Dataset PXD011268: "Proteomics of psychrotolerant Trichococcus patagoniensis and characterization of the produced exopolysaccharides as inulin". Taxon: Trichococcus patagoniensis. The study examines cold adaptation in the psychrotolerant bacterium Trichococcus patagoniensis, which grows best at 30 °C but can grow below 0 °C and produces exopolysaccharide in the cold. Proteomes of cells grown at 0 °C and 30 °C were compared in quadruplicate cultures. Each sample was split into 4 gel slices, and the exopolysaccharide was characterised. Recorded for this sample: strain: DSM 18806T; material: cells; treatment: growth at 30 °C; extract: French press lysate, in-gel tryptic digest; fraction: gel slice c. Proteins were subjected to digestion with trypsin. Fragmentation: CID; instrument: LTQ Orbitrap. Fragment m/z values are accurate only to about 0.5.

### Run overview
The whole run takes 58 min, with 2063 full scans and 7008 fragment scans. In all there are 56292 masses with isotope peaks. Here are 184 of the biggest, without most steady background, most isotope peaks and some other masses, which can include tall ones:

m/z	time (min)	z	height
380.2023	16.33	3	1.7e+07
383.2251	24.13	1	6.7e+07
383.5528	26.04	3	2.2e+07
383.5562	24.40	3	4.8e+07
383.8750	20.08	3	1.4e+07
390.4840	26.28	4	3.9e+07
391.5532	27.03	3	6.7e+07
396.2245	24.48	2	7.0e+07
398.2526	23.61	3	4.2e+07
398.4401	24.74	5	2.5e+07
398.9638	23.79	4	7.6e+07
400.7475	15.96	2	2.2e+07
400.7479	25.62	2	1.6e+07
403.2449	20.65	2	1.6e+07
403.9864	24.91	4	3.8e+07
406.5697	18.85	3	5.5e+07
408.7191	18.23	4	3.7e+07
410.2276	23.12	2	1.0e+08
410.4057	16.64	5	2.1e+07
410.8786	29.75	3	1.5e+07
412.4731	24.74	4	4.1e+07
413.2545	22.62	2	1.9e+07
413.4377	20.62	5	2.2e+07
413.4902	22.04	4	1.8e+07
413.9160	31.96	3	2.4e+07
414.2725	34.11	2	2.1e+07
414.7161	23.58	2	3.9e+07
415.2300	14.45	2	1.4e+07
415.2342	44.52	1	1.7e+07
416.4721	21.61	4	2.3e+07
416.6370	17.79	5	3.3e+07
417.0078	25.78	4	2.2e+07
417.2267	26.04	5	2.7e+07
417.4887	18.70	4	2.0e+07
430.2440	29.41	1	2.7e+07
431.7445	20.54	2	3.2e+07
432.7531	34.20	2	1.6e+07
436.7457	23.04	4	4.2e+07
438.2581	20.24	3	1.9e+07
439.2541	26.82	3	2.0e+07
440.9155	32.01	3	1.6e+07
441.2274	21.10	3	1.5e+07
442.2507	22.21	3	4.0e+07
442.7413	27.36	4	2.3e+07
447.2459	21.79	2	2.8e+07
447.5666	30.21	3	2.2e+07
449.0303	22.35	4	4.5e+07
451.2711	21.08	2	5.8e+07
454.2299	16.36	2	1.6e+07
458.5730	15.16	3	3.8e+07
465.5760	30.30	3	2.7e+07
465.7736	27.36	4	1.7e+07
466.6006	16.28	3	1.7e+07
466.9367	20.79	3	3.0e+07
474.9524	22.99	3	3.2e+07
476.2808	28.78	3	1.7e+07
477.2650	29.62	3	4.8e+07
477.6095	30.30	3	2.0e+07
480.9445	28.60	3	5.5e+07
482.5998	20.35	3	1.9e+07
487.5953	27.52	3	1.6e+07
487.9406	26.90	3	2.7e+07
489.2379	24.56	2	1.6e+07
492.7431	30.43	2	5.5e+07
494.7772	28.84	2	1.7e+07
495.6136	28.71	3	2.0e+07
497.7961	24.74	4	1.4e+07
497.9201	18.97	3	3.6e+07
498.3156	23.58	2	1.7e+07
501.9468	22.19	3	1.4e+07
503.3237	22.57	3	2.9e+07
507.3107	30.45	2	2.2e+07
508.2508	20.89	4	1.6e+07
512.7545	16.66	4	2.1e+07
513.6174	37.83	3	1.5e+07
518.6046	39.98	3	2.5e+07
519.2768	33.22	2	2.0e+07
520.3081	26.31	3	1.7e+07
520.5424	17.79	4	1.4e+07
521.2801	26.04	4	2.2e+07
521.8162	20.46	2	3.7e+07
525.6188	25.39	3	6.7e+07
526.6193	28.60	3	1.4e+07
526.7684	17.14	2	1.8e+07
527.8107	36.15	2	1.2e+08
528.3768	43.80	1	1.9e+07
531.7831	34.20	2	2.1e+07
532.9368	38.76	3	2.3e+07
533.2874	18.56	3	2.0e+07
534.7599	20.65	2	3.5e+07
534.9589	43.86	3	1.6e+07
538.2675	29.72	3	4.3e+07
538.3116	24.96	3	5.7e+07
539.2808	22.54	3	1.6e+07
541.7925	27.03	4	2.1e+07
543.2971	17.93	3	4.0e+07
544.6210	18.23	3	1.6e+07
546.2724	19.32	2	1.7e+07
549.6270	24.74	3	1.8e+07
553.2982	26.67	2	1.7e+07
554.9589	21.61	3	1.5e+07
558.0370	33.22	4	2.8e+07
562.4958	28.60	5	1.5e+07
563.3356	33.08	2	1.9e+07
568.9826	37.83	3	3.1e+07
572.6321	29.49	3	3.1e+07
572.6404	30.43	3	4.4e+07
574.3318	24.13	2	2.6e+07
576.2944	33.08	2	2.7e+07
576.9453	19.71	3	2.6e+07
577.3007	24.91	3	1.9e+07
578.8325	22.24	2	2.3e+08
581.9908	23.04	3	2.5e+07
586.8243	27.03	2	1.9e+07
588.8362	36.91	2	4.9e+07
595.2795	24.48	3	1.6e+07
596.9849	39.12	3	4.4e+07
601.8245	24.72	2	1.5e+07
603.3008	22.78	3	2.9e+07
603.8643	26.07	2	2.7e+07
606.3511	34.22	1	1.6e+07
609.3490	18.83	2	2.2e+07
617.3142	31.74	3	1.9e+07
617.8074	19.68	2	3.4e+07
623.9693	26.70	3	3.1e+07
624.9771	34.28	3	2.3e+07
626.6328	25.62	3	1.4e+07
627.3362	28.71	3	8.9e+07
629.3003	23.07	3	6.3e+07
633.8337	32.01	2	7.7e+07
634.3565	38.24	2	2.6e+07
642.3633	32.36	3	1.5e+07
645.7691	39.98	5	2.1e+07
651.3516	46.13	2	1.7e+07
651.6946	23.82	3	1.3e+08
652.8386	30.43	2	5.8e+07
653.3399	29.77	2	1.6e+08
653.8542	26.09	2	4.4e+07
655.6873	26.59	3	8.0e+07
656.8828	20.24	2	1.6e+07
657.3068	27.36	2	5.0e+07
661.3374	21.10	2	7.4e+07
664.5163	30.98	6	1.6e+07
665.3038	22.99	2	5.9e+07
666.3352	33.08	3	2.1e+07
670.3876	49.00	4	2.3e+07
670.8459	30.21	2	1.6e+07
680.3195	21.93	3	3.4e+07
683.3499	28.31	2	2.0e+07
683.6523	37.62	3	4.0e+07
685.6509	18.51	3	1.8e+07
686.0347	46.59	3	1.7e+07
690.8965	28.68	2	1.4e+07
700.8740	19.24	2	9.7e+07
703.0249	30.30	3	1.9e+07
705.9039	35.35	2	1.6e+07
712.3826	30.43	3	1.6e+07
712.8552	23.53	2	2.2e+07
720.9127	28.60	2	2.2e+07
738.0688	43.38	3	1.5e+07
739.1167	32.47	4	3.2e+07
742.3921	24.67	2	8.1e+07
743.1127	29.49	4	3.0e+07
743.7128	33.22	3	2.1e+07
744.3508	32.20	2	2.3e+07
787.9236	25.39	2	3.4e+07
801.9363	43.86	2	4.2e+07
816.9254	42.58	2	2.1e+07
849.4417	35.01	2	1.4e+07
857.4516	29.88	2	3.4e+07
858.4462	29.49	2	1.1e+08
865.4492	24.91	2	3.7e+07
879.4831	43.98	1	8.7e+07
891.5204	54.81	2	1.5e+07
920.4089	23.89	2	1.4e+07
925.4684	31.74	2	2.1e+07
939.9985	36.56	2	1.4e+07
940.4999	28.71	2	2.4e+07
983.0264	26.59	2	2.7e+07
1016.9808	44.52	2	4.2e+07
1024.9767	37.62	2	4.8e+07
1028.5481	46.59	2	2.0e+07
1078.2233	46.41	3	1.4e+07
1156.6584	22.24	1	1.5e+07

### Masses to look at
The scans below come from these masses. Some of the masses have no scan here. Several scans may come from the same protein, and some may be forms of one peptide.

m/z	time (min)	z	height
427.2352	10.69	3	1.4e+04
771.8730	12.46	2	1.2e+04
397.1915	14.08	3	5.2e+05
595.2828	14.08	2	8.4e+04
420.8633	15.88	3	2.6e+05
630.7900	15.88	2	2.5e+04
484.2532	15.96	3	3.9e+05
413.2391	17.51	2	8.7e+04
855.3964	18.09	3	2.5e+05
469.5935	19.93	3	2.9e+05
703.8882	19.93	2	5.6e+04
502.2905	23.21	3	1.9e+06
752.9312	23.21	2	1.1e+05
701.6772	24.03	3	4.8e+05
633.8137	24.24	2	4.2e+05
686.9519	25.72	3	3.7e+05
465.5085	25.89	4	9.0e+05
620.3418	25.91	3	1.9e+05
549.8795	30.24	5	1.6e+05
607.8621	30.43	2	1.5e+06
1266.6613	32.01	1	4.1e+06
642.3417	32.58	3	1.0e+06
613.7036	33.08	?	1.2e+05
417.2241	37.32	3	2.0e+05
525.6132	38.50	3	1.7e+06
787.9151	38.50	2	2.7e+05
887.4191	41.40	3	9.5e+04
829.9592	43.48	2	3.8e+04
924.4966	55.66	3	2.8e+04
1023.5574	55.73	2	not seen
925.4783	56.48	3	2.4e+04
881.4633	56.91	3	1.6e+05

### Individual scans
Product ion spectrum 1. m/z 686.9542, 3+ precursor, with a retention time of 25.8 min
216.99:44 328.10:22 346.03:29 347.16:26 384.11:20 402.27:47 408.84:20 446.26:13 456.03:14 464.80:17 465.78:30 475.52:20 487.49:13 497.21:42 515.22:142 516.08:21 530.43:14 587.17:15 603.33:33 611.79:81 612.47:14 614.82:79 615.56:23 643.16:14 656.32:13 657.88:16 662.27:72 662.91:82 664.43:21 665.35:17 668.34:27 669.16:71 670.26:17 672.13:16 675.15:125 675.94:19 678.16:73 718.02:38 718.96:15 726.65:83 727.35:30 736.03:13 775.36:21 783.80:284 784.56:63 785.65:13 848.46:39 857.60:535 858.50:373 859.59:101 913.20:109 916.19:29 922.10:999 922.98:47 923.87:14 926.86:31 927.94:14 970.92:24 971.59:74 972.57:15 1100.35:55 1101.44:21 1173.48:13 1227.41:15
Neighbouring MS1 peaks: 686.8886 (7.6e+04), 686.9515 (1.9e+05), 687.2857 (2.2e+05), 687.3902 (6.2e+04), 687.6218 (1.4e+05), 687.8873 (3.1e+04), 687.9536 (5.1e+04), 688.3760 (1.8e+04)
Marked peaks: y8++ at 465.78 | y10++ at 611.79 | y11++ at 662.27 | y13++ at 783.80 | y15++ at 922.10 | b2+ at 216.99 | y12++ or y6+ at 726.65 | y14++ or b14++ at 857.60
Matches:
  SEEFNETYEGFENHNGR (prob. 99%)

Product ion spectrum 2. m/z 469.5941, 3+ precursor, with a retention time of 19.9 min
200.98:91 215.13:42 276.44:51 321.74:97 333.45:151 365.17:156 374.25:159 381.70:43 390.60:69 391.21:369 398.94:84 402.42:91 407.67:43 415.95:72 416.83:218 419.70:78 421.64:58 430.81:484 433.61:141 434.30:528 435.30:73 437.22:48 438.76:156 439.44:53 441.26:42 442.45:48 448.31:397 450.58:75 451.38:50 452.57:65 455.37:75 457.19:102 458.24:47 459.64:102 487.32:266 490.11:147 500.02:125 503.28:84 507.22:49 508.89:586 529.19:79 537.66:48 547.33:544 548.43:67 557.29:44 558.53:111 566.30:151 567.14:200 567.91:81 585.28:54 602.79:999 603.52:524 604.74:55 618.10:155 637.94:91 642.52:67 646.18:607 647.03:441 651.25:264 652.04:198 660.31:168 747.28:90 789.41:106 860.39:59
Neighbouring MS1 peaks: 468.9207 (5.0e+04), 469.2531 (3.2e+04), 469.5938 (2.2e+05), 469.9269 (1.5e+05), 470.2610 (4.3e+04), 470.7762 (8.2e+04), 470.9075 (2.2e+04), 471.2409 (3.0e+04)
Marked peaks: y4+ at 434.30 | y5+ at 547.33 | y6+ at 660.31 | y7+ at 789.41 | y8++ at 459.64 | y9++ at 508.89 | y10++ at 566.30 | b3+ at 391.21 | b4+ at 490.11 | b6+ at 747.28 | b7+ at 860.39 | b7++ at 430.81 | b8++ at 487.32 | y9-H2O++ at 500.02 | b6-H2O++ at 365.17 | b6++ or b3-NH3+ at 374.25 | y4+ 13C at 435.30 | y5+ 13C at 548.43
Matches:
  M(ox)KDVKEIITSAR (prob. 99%)

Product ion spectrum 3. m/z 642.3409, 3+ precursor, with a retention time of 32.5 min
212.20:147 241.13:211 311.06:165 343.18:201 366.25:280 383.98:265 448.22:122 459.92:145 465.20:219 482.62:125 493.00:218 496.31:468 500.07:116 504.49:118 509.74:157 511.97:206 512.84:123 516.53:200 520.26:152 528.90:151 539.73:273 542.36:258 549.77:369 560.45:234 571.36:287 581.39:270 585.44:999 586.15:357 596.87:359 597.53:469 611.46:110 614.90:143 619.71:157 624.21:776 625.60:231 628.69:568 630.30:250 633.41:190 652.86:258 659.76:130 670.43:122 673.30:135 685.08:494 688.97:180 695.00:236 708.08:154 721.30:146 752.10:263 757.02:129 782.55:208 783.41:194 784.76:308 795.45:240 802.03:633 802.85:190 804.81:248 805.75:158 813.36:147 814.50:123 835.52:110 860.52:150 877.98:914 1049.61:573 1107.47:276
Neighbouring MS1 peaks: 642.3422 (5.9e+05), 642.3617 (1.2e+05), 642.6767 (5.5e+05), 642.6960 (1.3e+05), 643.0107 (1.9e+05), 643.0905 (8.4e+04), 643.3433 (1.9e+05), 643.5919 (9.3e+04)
Marked peaks: none made
Matches: unidentified

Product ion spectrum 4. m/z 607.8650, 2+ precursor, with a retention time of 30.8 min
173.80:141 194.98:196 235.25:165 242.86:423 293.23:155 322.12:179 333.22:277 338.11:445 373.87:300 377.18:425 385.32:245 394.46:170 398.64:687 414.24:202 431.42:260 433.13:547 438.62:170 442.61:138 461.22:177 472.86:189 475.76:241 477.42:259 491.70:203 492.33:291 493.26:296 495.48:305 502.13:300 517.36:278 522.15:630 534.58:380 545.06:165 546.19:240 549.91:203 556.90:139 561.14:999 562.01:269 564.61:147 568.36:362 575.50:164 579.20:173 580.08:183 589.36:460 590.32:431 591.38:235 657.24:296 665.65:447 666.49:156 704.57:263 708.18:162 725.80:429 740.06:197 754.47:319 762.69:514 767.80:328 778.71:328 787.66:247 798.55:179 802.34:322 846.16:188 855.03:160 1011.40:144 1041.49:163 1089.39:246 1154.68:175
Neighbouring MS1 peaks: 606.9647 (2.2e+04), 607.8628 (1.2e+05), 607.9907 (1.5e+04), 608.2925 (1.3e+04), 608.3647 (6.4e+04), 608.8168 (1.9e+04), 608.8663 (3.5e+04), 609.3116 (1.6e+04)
Marked peaks: b10+ at 1011.40 | b5-H2O+ at 568.36
Matches:
  IM(ox)IIVGPTAVGK (prob. 85%)
  something unlisted (prob. 15%)

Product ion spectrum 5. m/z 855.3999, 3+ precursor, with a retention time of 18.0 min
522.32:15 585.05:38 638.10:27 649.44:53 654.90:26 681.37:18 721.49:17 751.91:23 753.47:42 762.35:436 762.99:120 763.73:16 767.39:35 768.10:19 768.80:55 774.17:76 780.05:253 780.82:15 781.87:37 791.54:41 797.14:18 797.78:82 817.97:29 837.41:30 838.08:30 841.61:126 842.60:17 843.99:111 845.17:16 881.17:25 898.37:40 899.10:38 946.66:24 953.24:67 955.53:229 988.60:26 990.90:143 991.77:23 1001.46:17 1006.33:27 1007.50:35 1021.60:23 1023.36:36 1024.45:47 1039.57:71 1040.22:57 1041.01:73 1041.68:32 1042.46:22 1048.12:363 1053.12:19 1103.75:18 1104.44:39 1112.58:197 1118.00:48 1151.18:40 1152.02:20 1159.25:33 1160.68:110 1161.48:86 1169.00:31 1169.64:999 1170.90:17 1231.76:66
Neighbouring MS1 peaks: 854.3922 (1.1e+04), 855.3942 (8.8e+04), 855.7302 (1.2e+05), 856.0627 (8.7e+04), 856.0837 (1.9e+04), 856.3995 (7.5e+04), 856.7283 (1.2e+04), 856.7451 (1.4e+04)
Marked peaks: y9+ at 1040.22 | y13++ at 762.35 | y15++ at 841.61 | y16++ at 898.37 | y17++ at 955.53 | y18++ at 990.90 | y19++ at 1048.12 | y20++ at 1112.58 | y21++ at 1169.64 | y21+++ at 780.05 | b14++ at 762.99 | y21-H2O++ or y21-NH3++ at 1160.68
Matches:
  LINENANNSAPEEKSGEEDFQTK (prob. 99%)

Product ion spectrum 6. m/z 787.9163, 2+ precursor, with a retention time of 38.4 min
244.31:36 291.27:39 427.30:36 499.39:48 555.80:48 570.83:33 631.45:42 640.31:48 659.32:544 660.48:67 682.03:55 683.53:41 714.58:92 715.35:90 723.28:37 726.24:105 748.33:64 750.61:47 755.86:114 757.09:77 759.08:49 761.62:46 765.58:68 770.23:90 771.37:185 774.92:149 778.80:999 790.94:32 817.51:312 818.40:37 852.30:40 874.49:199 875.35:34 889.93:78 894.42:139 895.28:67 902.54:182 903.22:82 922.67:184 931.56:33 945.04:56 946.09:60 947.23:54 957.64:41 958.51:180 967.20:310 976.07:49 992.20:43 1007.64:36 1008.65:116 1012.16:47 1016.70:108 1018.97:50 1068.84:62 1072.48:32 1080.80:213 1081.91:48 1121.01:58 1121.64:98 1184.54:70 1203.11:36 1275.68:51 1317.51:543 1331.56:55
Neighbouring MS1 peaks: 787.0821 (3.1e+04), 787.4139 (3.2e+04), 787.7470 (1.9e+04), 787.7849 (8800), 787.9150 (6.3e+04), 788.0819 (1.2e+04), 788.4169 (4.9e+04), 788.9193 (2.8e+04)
Marked peaks: y2+ at 244.31 | y7+ at 958.51 | y8+ at 1121.64 | y10+ at 1317.51 | y10++ at 659.32 | b10+ at 1331.56 | precursor-H2O++ at 778.80
Matches:
  EQPVYYLFYKPK (prob. 99%)

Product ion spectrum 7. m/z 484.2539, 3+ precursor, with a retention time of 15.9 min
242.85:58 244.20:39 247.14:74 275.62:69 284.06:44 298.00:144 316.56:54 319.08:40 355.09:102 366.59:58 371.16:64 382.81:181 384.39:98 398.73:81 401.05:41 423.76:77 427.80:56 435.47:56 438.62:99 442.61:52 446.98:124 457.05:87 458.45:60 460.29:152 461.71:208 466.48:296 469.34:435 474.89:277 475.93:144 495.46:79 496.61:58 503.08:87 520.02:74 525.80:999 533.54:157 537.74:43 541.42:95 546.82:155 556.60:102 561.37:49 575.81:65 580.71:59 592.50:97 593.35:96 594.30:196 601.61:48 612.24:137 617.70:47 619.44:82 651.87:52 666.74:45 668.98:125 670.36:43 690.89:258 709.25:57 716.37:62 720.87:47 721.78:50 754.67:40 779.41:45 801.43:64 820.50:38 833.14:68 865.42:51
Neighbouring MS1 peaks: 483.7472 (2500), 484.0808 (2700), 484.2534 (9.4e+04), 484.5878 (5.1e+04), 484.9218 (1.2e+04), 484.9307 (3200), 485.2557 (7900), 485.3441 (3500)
Marked peaks: none made
Matches: unknown

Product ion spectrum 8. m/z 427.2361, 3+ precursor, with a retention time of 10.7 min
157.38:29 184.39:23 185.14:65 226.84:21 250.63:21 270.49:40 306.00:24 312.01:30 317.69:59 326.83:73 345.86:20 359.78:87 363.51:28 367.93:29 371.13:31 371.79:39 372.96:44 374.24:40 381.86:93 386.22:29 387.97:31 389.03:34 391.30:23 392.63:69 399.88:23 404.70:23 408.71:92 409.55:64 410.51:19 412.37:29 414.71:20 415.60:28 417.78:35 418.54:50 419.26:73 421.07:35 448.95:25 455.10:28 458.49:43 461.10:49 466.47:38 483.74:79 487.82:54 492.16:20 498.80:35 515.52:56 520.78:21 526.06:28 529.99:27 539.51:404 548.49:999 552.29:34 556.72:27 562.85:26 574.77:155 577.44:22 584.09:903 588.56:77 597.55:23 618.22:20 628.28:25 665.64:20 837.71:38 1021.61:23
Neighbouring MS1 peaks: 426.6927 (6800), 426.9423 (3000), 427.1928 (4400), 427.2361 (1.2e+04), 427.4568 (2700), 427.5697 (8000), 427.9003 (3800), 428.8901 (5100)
Marked peaks: y5++ at 326.83 | y7++ at 419.26 | y8++ at 483.74 | y9++ at 548.49 | y10++ at 584.09 | b2+ at 185.14 | b6+ at 628.28 | y6-H2O++ at 381.86 | y9-H2O++ at 539.51 | y10-H2O++ at 574.77
Matches:
  IAEEGKFETKK (prob. 85%)
  something unlisted (prob. 15%)

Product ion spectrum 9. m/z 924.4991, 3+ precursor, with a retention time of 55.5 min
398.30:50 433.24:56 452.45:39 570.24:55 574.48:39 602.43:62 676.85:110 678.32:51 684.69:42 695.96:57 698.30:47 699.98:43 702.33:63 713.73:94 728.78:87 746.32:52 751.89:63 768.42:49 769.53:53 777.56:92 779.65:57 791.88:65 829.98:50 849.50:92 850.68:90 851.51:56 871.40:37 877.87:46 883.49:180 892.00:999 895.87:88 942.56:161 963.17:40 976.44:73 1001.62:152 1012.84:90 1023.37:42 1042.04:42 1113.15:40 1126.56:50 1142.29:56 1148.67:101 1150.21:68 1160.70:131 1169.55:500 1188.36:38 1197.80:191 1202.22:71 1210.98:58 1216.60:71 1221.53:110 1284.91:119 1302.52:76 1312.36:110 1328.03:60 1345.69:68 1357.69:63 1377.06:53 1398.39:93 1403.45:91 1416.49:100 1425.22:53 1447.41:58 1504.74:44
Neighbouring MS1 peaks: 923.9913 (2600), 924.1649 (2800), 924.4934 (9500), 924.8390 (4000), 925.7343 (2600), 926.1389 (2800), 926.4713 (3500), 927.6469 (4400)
Marked peaks: y4+ at 433.24 | y7+ at 746.32 | y9+ at 942.56 | y13+ at 1416.49 | b17++ at 849.50 | b20++ at 1012.84 | b22++ at 1113.15 | b23++ at 1169.55 | b23-H2O++ at 1160.70
Matches:
  KFGDDPAIVGGIALLDDMPVTVIGTQK as its M+1 isotope (prob. 70%)
  something unlisted (prob. 30%)

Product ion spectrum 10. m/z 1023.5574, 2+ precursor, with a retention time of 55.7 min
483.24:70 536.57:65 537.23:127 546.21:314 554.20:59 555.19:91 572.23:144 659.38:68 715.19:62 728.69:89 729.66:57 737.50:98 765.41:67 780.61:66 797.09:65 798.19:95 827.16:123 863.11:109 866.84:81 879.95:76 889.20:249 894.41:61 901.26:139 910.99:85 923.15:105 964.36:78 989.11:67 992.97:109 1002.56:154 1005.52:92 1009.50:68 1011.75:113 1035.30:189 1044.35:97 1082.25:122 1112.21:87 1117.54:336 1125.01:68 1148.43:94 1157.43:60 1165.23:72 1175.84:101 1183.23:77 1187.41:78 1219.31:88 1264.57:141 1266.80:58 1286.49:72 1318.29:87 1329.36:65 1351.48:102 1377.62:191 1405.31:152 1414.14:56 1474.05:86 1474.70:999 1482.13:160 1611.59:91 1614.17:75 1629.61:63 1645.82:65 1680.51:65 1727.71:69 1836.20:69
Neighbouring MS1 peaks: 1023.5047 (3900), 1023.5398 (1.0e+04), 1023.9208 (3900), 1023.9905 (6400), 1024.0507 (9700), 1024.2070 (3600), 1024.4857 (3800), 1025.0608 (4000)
Marked peaks: y4+ at 546.21 | y5+ at 659.38 | y8+ at 1002.56 | y9+ at 1117.54 | y10+ at 1264.57 | y11+ at 1377.62 | y12+ at 1474.70 | y14+ at 1645.82 | y15++ at 866.84 | b6+ at 572.23 | b10+ at 1044.35 | b11+ at 1157.43 | b12+ at 1286.49 | b6-H2O+ at 554.20 | b6-NH3+ at 555.19 | b8-NH3+ at 765.41
Matches:
  LSISGNPLFDIETIELER (prob. 90%)

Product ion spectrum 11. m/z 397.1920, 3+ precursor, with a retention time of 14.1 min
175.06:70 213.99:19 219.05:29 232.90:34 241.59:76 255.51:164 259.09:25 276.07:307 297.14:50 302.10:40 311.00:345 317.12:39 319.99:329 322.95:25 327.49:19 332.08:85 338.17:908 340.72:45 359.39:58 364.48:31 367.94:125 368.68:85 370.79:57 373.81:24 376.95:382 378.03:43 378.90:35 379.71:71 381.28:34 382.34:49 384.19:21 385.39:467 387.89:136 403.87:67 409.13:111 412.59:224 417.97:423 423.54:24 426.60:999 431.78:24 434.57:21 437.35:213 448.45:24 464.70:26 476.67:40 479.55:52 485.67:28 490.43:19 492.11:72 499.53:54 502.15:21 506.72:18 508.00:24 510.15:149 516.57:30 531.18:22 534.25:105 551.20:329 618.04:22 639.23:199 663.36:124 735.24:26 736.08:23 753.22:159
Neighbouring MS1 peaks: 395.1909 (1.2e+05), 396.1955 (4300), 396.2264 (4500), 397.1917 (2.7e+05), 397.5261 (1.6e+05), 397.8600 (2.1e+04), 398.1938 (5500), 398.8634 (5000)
Marked peaks: y1+ at 175.06 | y2+ at 338.17 | y3+ at 437.35 | y4+ at 551.20 | y4++ at 276.07 | y5++ at 340.72 | b4+ at 409.13 | b5+ at 510.15 | b5++ at 255.51 | b6+ at 639.23 | b6++ at 319.99 | b7+ at 753.22 | b7++ at 376.95 | b8++ at 426.60 | y4-NH3+ at 534.25 | b7-H2O+ at 735.24 | y5-NH3++ or y5-H2O++ at 332.08
Matches:
  GHDVTENVYR (prob. 99%)

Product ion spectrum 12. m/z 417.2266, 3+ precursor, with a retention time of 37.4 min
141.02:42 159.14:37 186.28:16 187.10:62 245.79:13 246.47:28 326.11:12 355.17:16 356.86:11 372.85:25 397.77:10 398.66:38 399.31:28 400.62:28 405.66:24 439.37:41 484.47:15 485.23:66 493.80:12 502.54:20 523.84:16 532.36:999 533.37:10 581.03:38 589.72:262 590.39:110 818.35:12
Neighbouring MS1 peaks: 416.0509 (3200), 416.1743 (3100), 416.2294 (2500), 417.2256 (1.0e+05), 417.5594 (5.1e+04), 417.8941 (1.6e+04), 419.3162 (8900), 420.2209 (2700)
Marked peaks: y7++ at 439.37 | y8++ at 532.36 | y9++ at 589.72 | b2+ at 187.10 | b3+ at 372.85 | b8++ at 502.54 | y4-H2O+ at 485.23
Matches:
  ADWNIFKEVK (prob. 99%)

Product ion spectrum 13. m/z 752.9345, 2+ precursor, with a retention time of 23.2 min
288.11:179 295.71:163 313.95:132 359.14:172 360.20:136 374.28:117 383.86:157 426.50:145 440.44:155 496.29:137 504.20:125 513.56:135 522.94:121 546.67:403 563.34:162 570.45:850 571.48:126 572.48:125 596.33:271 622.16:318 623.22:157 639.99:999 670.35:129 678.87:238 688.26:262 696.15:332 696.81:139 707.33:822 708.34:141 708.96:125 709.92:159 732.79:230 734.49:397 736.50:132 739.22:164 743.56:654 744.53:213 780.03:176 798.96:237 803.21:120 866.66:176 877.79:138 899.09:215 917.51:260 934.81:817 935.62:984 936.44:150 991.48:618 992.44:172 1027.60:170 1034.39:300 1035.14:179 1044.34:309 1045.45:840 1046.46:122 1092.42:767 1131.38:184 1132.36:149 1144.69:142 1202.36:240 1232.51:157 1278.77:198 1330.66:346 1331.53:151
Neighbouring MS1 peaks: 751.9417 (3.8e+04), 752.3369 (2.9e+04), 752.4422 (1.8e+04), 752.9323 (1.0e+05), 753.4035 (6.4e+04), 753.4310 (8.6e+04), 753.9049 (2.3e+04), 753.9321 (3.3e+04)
Marked peaks: y3+ at 374.28 | y5+ at 570.45 | y6+ at 707.33 | y9+ at 934.81 | y10+ at 991.48 | y11+ at 1092.42 | y11++ at 546.67 | y12++ at 596.33 | y13+ at 1278.77 | y13++ at 639.99 | y14++ at 696.15 | b3+ at 313.95 | b10+ at 935.62 | b14+ at 1330.66 | b5-H2O+ or y10++ at 496.29 | b10-H2O+ or y9-NH3+ at 917.51 | precursor-H2O++ at 743.56 | y6+ 13C at 708.34 | b10+ 13C at 936.44 | y10+ 13C at 992.44 | b14+ 13C at 1331.53
Matches:
  IISVTGGGIHPVAQR (prob. 99%)

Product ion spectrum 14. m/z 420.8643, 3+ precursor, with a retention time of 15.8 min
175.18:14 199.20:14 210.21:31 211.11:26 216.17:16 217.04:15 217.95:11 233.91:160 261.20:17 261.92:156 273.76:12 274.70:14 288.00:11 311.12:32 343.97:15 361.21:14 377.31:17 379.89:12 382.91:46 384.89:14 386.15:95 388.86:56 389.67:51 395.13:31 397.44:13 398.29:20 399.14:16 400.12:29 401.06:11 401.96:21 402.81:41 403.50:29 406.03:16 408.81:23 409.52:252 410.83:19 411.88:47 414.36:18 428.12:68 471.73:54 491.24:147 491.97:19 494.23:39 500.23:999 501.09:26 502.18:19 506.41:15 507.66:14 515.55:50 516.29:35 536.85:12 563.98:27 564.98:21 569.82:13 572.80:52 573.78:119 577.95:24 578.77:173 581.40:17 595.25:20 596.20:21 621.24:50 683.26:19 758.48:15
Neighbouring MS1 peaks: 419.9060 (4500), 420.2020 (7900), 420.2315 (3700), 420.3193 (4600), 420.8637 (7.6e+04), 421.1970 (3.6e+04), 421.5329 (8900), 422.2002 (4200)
Marked peaks: y3+ at 395.13 | y5+ at 621.24 | y5++ at 311.12 | y7++ at 428.12 | y8++ at 471.73 | y9++ at 500.23 | y10++ at 573.78 | b2+ at 261.92 | y9-H2O++ at 491.24 | a2+ at 233.91
Matches:
  NFGSPHPEGYR (prob. 99%)

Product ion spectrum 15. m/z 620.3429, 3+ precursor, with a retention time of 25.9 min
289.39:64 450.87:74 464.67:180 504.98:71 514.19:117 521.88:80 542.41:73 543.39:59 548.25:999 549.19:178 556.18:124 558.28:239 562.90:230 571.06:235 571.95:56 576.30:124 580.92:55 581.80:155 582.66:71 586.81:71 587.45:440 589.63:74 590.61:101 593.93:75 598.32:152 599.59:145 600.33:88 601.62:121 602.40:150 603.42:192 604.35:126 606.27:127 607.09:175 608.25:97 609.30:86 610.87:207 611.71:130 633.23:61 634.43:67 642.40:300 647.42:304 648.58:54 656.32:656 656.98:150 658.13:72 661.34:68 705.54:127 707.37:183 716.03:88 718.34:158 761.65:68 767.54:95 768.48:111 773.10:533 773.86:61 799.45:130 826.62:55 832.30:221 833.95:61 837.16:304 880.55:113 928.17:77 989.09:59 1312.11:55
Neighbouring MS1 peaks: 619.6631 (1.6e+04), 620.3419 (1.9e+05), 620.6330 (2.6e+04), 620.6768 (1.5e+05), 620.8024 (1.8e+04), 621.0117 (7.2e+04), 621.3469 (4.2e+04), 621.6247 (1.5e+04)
Marked peaks: y4+ at 548.25 | y5+ at 661.34 | y6+ at 718.34 | y7+ at 832.30 | y12++ at 716.03 | y13++ at 773.10 | y14++ at 837.16 | y14+++ at 558.28 | y15++ at 880.55 | y15+++ at 587.45 | b7+ at 799.45 | b8++ at 464.67 | b9++ at 514.19 | b11++ at 599.59 | b12++ at 656.32 | b14++ at 761.65 | y9-H2O++ at 521.88 | b12-H2O++ at 647.42 | b15-H2O++ at 833.95 | y4+ 13C at 549.19
Matches:
  VSKNDRVEVNGLPIYR (prob. 99%)

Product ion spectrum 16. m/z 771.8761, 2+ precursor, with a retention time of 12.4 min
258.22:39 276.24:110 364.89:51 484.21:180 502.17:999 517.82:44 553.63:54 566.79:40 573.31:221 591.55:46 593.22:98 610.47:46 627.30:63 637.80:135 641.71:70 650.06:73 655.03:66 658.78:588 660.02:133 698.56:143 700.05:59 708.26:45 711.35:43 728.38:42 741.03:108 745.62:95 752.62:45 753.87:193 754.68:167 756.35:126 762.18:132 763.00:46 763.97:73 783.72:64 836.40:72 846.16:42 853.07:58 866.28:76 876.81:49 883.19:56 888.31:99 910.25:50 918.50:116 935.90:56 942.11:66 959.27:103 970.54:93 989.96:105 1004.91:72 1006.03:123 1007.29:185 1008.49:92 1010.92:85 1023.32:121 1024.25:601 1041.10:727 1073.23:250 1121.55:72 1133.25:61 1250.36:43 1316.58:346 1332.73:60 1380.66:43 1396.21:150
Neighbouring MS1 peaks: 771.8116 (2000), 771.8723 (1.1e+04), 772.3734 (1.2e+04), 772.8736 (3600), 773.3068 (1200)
Marked peaks: y2+ at 276.24 | y4+ at 502.17 | y5+ at 573.31 | y8+ at 888.31 | y9+ at 959.27 | y10+ at 1073.23 | y12+ at 1316.58 | y12++ at 658.78 | b6+ at 655.03 | b8+ at 883.19 | b9+ at 970.54 | b10+ at 1041.10 | y4-H2O+ at 484.21 | y7-H2O+ at 756.35 | b8-NH3+ at 866.28 | b10-H2O+ at 1023.32 | b10-NH3+ at 1024.25 | b11-NH3+ at 1121.55 | b12-NH3+ at 1250.36 | a6+ at 627.30
Matches:
  LINENANNSAPEEK (prob. 99%)

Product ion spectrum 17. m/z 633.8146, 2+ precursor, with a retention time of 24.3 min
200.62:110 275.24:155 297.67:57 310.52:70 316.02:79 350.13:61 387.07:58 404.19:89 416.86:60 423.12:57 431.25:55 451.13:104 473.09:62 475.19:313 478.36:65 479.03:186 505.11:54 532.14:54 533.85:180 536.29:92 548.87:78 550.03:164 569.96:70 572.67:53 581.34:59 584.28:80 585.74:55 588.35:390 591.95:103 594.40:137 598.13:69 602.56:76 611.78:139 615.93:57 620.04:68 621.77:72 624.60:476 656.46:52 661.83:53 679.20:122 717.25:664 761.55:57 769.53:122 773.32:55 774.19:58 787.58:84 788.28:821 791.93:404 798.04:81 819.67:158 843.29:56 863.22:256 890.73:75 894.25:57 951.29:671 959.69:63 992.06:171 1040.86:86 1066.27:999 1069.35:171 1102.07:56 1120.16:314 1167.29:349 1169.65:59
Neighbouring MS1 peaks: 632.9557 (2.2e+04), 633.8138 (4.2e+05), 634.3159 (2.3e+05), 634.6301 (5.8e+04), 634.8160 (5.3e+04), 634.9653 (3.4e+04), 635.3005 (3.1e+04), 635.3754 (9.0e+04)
Marked peaks: y3+ at 275.24 | y4+ at 404.19 | y5+ at 475.19 | y6+ at 588.35 | y7+ at 717.25 | y8+ at 788.28 | y9+ at 951.29 | y10+ at 1066.27 | y10++ at 533.85 | y11+ at 1167.29 | y11++ at 584.28 | b3+ at 316.02 | b4+ at 479.03 | b5+ at 550.03 | b6+ at 679.20 | b8+ at 863.22 | b9+ at 992.06 | b11+ at 1120.16 | y4-NH3+ at 387.07 | b5-H2O+ at 532.14 | b7-H2O+ at 774.19 | a4+ at 451.13 | precursor-H2O++ at 624.60
Matches:
  VTDYAEIAEGAK (prob. 99%)

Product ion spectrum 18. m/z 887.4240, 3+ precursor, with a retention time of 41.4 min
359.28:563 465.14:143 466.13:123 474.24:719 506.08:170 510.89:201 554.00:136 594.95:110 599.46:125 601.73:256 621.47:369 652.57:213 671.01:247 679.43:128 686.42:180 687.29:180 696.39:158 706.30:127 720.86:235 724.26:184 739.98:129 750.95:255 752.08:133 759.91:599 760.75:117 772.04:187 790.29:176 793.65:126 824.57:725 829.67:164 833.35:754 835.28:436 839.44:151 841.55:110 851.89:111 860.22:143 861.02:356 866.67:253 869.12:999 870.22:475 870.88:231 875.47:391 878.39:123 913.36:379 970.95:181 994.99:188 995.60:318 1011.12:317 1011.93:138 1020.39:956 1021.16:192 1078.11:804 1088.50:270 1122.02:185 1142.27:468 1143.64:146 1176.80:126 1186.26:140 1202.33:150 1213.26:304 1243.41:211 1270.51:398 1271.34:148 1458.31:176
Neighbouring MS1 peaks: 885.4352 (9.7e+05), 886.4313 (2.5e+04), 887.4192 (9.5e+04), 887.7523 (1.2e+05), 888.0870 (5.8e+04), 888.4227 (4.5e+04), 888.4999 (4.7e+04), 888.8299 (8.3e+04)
Marked peaks: y4+ at 506.08 | y5+ at 621.47 | y7+ at 835.28 | y8+ at 995.60 | y9+ at 1142.27 | y10+ at 1213.26 | y11+ at 1270.51 | y12++ at 679.43 | b9+ at 1088.50 | b10++ at 601.73 | b11++ at 652.57 | b13++ at 724.26 | b14++ at 759.91 | b15++ at 833.35 | b16++ at 913.36 | b17++ at 970.95 | b18++ at 1020.39 | b19++ at 1078.11 | b21++ at 1186.26 | b22++ at 1243.41 | y13-H2O++ at 720.86 | b14-H2O++ at 750.95 | b15-H2O++ at 824.57 | y20++ or b20++ at 1122.02 | y11+ 13C at 1271.34
Matches:
  FNRPIVTFINTSGAFC(cam)DVDSEDR (prob. 99%)

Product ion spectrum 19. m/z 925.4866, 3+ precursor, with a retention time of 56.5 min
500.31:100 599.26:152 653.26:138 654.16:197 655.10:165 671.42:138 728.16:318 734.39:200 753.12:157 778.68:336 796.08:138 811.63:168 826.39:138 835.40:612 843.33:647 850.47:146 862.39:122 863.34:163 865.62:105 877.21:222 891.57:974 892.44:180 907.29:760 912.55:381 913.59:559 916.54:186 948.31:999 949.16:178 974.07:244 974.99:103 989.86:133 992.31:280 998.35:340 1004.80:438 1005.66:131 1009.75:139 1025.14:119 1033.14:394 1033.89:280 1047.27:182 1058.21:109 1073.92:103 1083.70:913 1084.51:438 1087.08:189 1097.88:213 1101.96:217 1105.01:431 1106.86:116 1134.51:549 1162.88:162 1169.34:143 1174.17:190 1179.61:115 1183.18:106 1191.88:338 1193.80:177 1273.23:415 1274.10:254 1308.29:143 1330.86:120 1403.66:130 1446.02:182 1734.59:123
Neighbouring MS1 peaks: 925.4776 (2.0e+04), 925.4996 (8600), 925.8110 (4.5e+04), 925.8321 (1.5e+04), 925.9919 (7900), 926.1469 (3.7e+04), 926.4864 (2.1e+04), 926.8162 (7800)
Marked peaks: y12++ at 671.42 | y13++ at 728.16 | y14++ at 778.68 | y15++ at 835.40 | y17++ at 948.31 | y18++ at 1004.80 | y21++ at 1134.51 | y22++ at 1191.88 | b9+ at 992.31 | y22-H2O++ at 1183.18
Matches:
  LDYDTTGLLLLTNDGEFANLLTHPK (prob. 99%)

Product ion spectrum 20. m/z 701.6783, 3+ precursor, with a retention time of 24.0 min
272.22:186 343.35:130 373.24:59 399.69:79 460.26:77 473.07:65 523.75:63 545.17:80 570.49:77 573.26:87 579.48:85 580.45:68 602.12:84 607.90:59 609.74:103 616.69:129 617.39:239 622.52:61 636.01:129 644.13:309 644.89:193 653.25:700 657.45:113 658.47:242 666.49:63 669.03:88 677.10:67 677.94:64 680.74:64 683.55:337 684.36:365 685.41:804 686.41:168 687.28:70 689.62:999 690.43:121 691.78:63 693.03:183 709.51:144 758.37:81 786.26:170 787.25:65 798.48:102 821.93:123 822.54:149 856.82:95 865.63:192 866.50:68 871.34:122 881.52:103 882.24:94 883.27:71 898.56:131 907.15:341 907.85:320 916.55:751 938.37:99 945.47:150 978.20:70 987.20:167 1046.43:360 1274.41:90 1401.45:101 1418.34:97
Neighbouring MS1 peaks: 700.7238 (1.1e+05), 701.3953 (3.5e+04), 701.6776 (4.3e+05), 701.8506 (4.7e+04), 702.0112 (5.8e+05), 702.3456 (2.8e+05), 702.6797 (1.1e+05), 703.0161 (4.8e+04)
Marked peaks: y2+ at 272.22 | y3+ at 373.24 | y4+ at 460.26 | y6+ at 685.41 | y6++ at 343.35 | y7+ at 798.48 | y7++ at 399.69 | y8+ at 945.47 | y11++ at 616.69 | b7+ at 871.34 | b11++ at 653.25 | b13++ at 758.37 | b14++ at 822.54 | b16++ at 916.55 | y11-H2O++ at 607.90 | b16-H2O++ or b16-NH3++ at 907.85 | y6+ 13C at 686.41
Matches:
  QTVHYLETGEM(ox)LPQSTPR (prob. 90%)

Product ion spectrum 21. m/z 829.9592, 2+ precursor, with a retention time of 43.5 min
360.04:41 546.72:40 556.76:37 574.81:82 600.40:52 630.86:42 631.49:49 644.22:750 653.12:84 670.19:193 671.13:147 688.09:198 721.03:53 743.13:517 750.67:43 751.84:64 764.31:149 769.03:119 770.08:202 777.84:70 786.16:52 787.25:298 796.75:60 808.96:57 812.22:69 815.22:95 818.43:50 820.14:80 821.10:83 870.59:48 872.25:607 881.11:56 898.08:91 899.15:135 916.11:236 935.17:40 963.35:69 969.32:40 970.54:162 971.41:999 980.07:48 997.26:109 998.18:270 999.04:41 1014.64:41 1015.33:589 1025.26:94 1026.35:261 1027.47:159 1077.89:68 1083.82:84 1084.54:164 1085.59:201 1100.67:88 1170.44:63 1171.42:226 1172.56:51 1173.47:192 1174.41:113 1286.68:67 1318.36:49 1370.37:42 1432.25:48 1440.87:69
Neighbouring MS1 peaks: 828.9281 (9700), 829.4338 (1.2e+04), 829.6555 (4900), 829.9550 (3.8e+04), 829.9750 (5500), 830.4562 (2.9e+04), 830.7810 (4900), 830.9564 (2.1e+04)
Marked peaks: y6+ at 644.22 | y7+ at 743.13 | y8+ at 872.25 | y9+ at 971.41 | y10+ at 1084.54 | y11+ at 1171.42 | y12+ at 1318.36 | b6+ at 688.09 | b7+ at 787.25 | b8+ at 916.11 | b9+ at 1015.33 | b12+ at 1370.37 | y14-H2O++ at 764.31 | b6-H2O+ at 670.19 | b8-NH3+ at 899.15 | b9-H2O+ at 997.26 | precursor-H2O++ at 821.10 | y11+ 13C at 1172.56
Matches:
  ILNFSIVEVPEEAAK (prob. 99%)

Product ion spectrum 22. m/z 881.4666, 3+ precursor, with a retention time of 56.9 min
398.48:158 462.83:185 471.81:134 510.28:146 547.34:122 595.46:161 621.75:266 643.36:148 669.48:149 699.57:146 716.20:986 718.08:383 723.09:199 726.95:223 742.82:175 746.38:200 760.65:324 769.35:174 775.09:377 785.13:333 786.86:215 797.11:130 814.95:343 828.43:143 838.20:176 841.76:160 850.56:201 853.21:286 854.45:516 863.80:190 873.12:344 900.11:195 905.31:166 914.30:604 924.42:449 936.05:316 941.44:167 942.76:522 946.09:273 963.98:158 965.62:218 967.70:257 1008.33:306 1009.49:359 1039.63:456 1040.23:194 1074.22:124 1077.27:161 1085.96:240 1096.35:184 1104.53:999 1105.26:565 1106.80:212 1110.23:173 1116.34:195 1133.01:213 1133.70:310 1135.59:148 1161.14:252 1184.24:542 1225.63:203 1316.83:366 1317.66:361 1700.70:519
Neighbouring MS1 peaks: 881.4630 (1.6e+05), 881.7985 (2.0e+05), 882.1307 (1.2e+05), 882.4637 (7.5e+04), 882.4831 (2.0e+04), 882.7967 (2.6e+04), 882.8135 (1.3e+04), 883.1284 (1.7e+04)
Marked peaks: y7+ at 746.38 | y9+ at 942.76 | y9++ at 471.81 | y18++ at 914.30 | y19++ at 963.98 | y22++ at 1104.53 | b7+ at 716.20 | b16++ at 785.13 | b17+ at 1700.70 | b23++ at 1133.70 | b24++ at 1184.24 | y8-NH3+ at 828.43 | b17-H2O++ at 841.76
Matches:
  FGDDPAIVGGIALLDDMPVTVIGTQK (prob. 60%)
  something unlisted (prob. 40%)

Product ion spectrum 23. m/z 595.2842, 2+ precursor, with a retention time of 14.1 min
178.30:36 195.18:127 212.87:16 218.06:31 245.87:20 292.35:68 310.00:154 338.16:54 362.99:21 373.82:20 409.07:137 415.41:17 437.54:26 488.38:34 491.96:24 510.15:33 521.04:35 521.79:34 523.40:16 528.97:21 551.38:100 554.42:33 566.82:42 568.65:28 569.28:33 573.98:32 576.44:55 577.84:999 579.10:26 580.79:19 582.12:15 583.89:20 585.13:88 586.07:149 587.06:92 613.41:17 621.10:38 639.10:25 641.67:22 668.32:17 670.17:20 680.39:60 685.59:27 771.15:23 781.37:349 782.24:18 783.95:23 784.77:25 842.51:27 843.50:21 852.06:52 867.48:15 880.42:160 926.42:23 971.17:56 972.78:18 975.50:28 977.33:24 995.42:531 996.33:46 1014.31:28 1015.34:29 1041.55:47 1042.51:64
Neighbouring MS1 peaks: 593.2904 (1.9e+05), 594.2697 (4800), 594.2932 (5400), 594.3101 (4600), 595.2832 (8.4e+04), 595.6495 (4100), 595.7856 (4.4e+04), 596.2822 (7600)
Same neutral mass as scan 11, in a different charge state and at about the same time. Recurring here: that scan's b4+, b5+, b6+, y2+ and y4+.
Marked peaks: y2+ at 338.16 | y4+ at 551.38 | y5+ at 680.39 | y6+ at 781.37 | y7+ at 880.42 | y8+ at 995.42 | y9++ at 566.82 | b2+ at 195.18 | b3+ at 310.00 | b4+ at 409.07 | b5+ at 510.15 | b6+ at 639.10 | b9+ at 1015.34 | b6-H2O+ at 621.10 | precursor-H2O++ at 586.07 | y6+ 13C at 782.24 | y8+ 13C at 996.33
Matches:
  GHDVTENVYR (prob. 99%)

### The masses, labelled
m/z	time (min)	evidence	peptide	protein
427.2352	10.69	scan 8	IAEEGKFETKK	Putative dehydrogenase (A0A2T5IPD7)
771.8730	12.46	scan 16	LINENANNSAPEEK	PTS system glucitol/sorbitol-specific IIC component (A0A2T5IJG2)
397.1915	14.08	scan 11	GHDVTENVYR	acetyl-CoA carboxytransferase (A0A2T5IKF8)
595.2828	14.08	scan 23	GHDVTENVYR	acetyl-CoA carboxytransferase (A0A2T5IKF8)
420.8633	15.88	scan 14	NFGSPHPEGYR	acetyl-CoA carboxytransferase (A0A2T5IKF8)
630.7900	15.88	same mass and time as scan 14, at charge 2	NFGSPHPEGYR	acetyl-CoA carboxytransferase (A0A2T5IKF8)
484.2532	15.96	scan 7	not assigned	-
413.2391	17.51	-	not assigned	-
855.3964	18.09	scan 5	LINENANNSAPEEKSGEEDFQTK	PTS system glucitol/sorbitol-specific IIC component (A0A2T5IJG2)
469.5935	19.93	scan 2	M(ox)KDVKEIITSAR	acetyl-CoA carboxytransferase (A0A2T5IKF8)
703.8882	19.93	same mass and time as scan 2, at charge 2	M(ox)KDVKEIITSAR	acetyl-CoA carboxytransferase (A0A2T5IKF8)
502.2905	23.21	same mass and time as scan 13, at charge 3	IISVTGGGIHPVAQR	PTS system glucitol/sorbitol-specific IIC component (A0A2T5IJG2)
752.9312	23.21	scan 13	IISVTGGGIHPVAQR	PTS system glucitol/sorbitol-specific IIC component (A0A2T5IJG2)
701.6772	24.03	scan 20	QTVHYLETGEM(ox)LPQSTPR	tRNA-dihydrouridine synthase (A0A2T5IPA2)
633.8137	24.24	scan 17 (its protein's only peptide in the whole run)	VTDYAEIAEGAK	Lipoprotein (A0A2T5IF23) (rests on one peptide)
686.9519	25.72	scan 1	SEEFNETYEGFENHNGR	gatD
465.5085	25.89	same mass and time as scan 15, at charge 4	VSKNDRVEVNGLPIYR	Pseudouridine synthase (A0A2T5ILJ4)
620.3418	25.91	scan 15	VSKNDRVEVNGLPIYR	Pseudouridine synthase (A0A2T5ILJ4)
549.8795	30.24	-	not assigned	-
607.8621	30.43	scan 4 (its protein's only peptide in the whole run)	IM(ox)IIVGPTAVGK	miaA (rests on one peptide)
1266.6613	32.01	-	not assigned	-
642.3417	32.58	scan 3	not assigned	-
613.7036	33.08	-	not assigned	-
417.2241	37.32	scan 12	ADWNIFKEVK	tRNA-dihydrouridine synthase (A0A2T5IPA2)
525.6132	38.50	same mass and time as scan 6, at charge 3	EQPVYYLFYKPK	Pseudouridine synthase (A0A2T5ILJ4)
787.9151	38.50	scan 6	EQPVYYLFYKPK	Pseudouridine synthase (A0A2T5ILJ4)
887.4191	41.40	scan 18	FNRPIVTFINTSGAFC(cam)DVDSEDR	acetyl-CoA carboxytransferase (A0A2T5IKF8)
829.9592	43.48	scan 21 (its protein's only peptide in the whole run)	ILNFSIVEVPEEAAK	GntR family transcriptional regulator (A0A2T5IDS7) (rests on one peptide)
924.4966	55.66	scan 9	KFGDDPAIVGGIALLDDMPVTVIGTQK as its M+1 isotope (uncertain)	acetyl-CoA carboxytransferase (A0A2T5IKF8), if the peptide is right
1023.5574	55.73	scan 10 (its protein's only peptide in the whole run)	LSISGNPLFDIETIELER	nadD (rests on one peptide)
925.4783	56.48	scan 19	LDYDTTGLLLLTNDGEFANLLTHPK	Pseudouridine synthase (A0A2T5ILJ4)
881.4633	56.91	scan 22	FGDDPAIVGGIALLDDMPVTVIGTQK (uncertain)	acetyl-CoA carboxytransferase (A0A2T5IKF8), if the peptide is right

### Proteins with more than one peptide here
- Scans 2, 11, 14, 18 and 23: 4 peptides of acetyl-CoA carboxytransferase (C8U37_10969, A0A2T5IKF8). These scans cover residues 1-12, 65-85 and 97-119 of its 260 residues. Scans 9 and 22 may belong here too.
- Scans 5, 13 and 16: 3 peptides of PTS system glucitol/sorbitol-specific IIC component (C8U37_11151, A0A2T5IJG2). These scans cover residues 29-43 and 129-151 of its 340 residues.
- Scans 6, 15 and 19: 3 peptides of Pseudouridine synthase (C8U37_10762, A0A2T5ILJ4). These scans cover residues 42-69 and 100-124 of its 245 residues.
- Scans 12 and 20: 2 peptides of tRNA-dihydrouridine synthase (C8U37_10335, A0A2T5IPA2). These scans cover residues 183-192 and 239-256 of its 342 residues.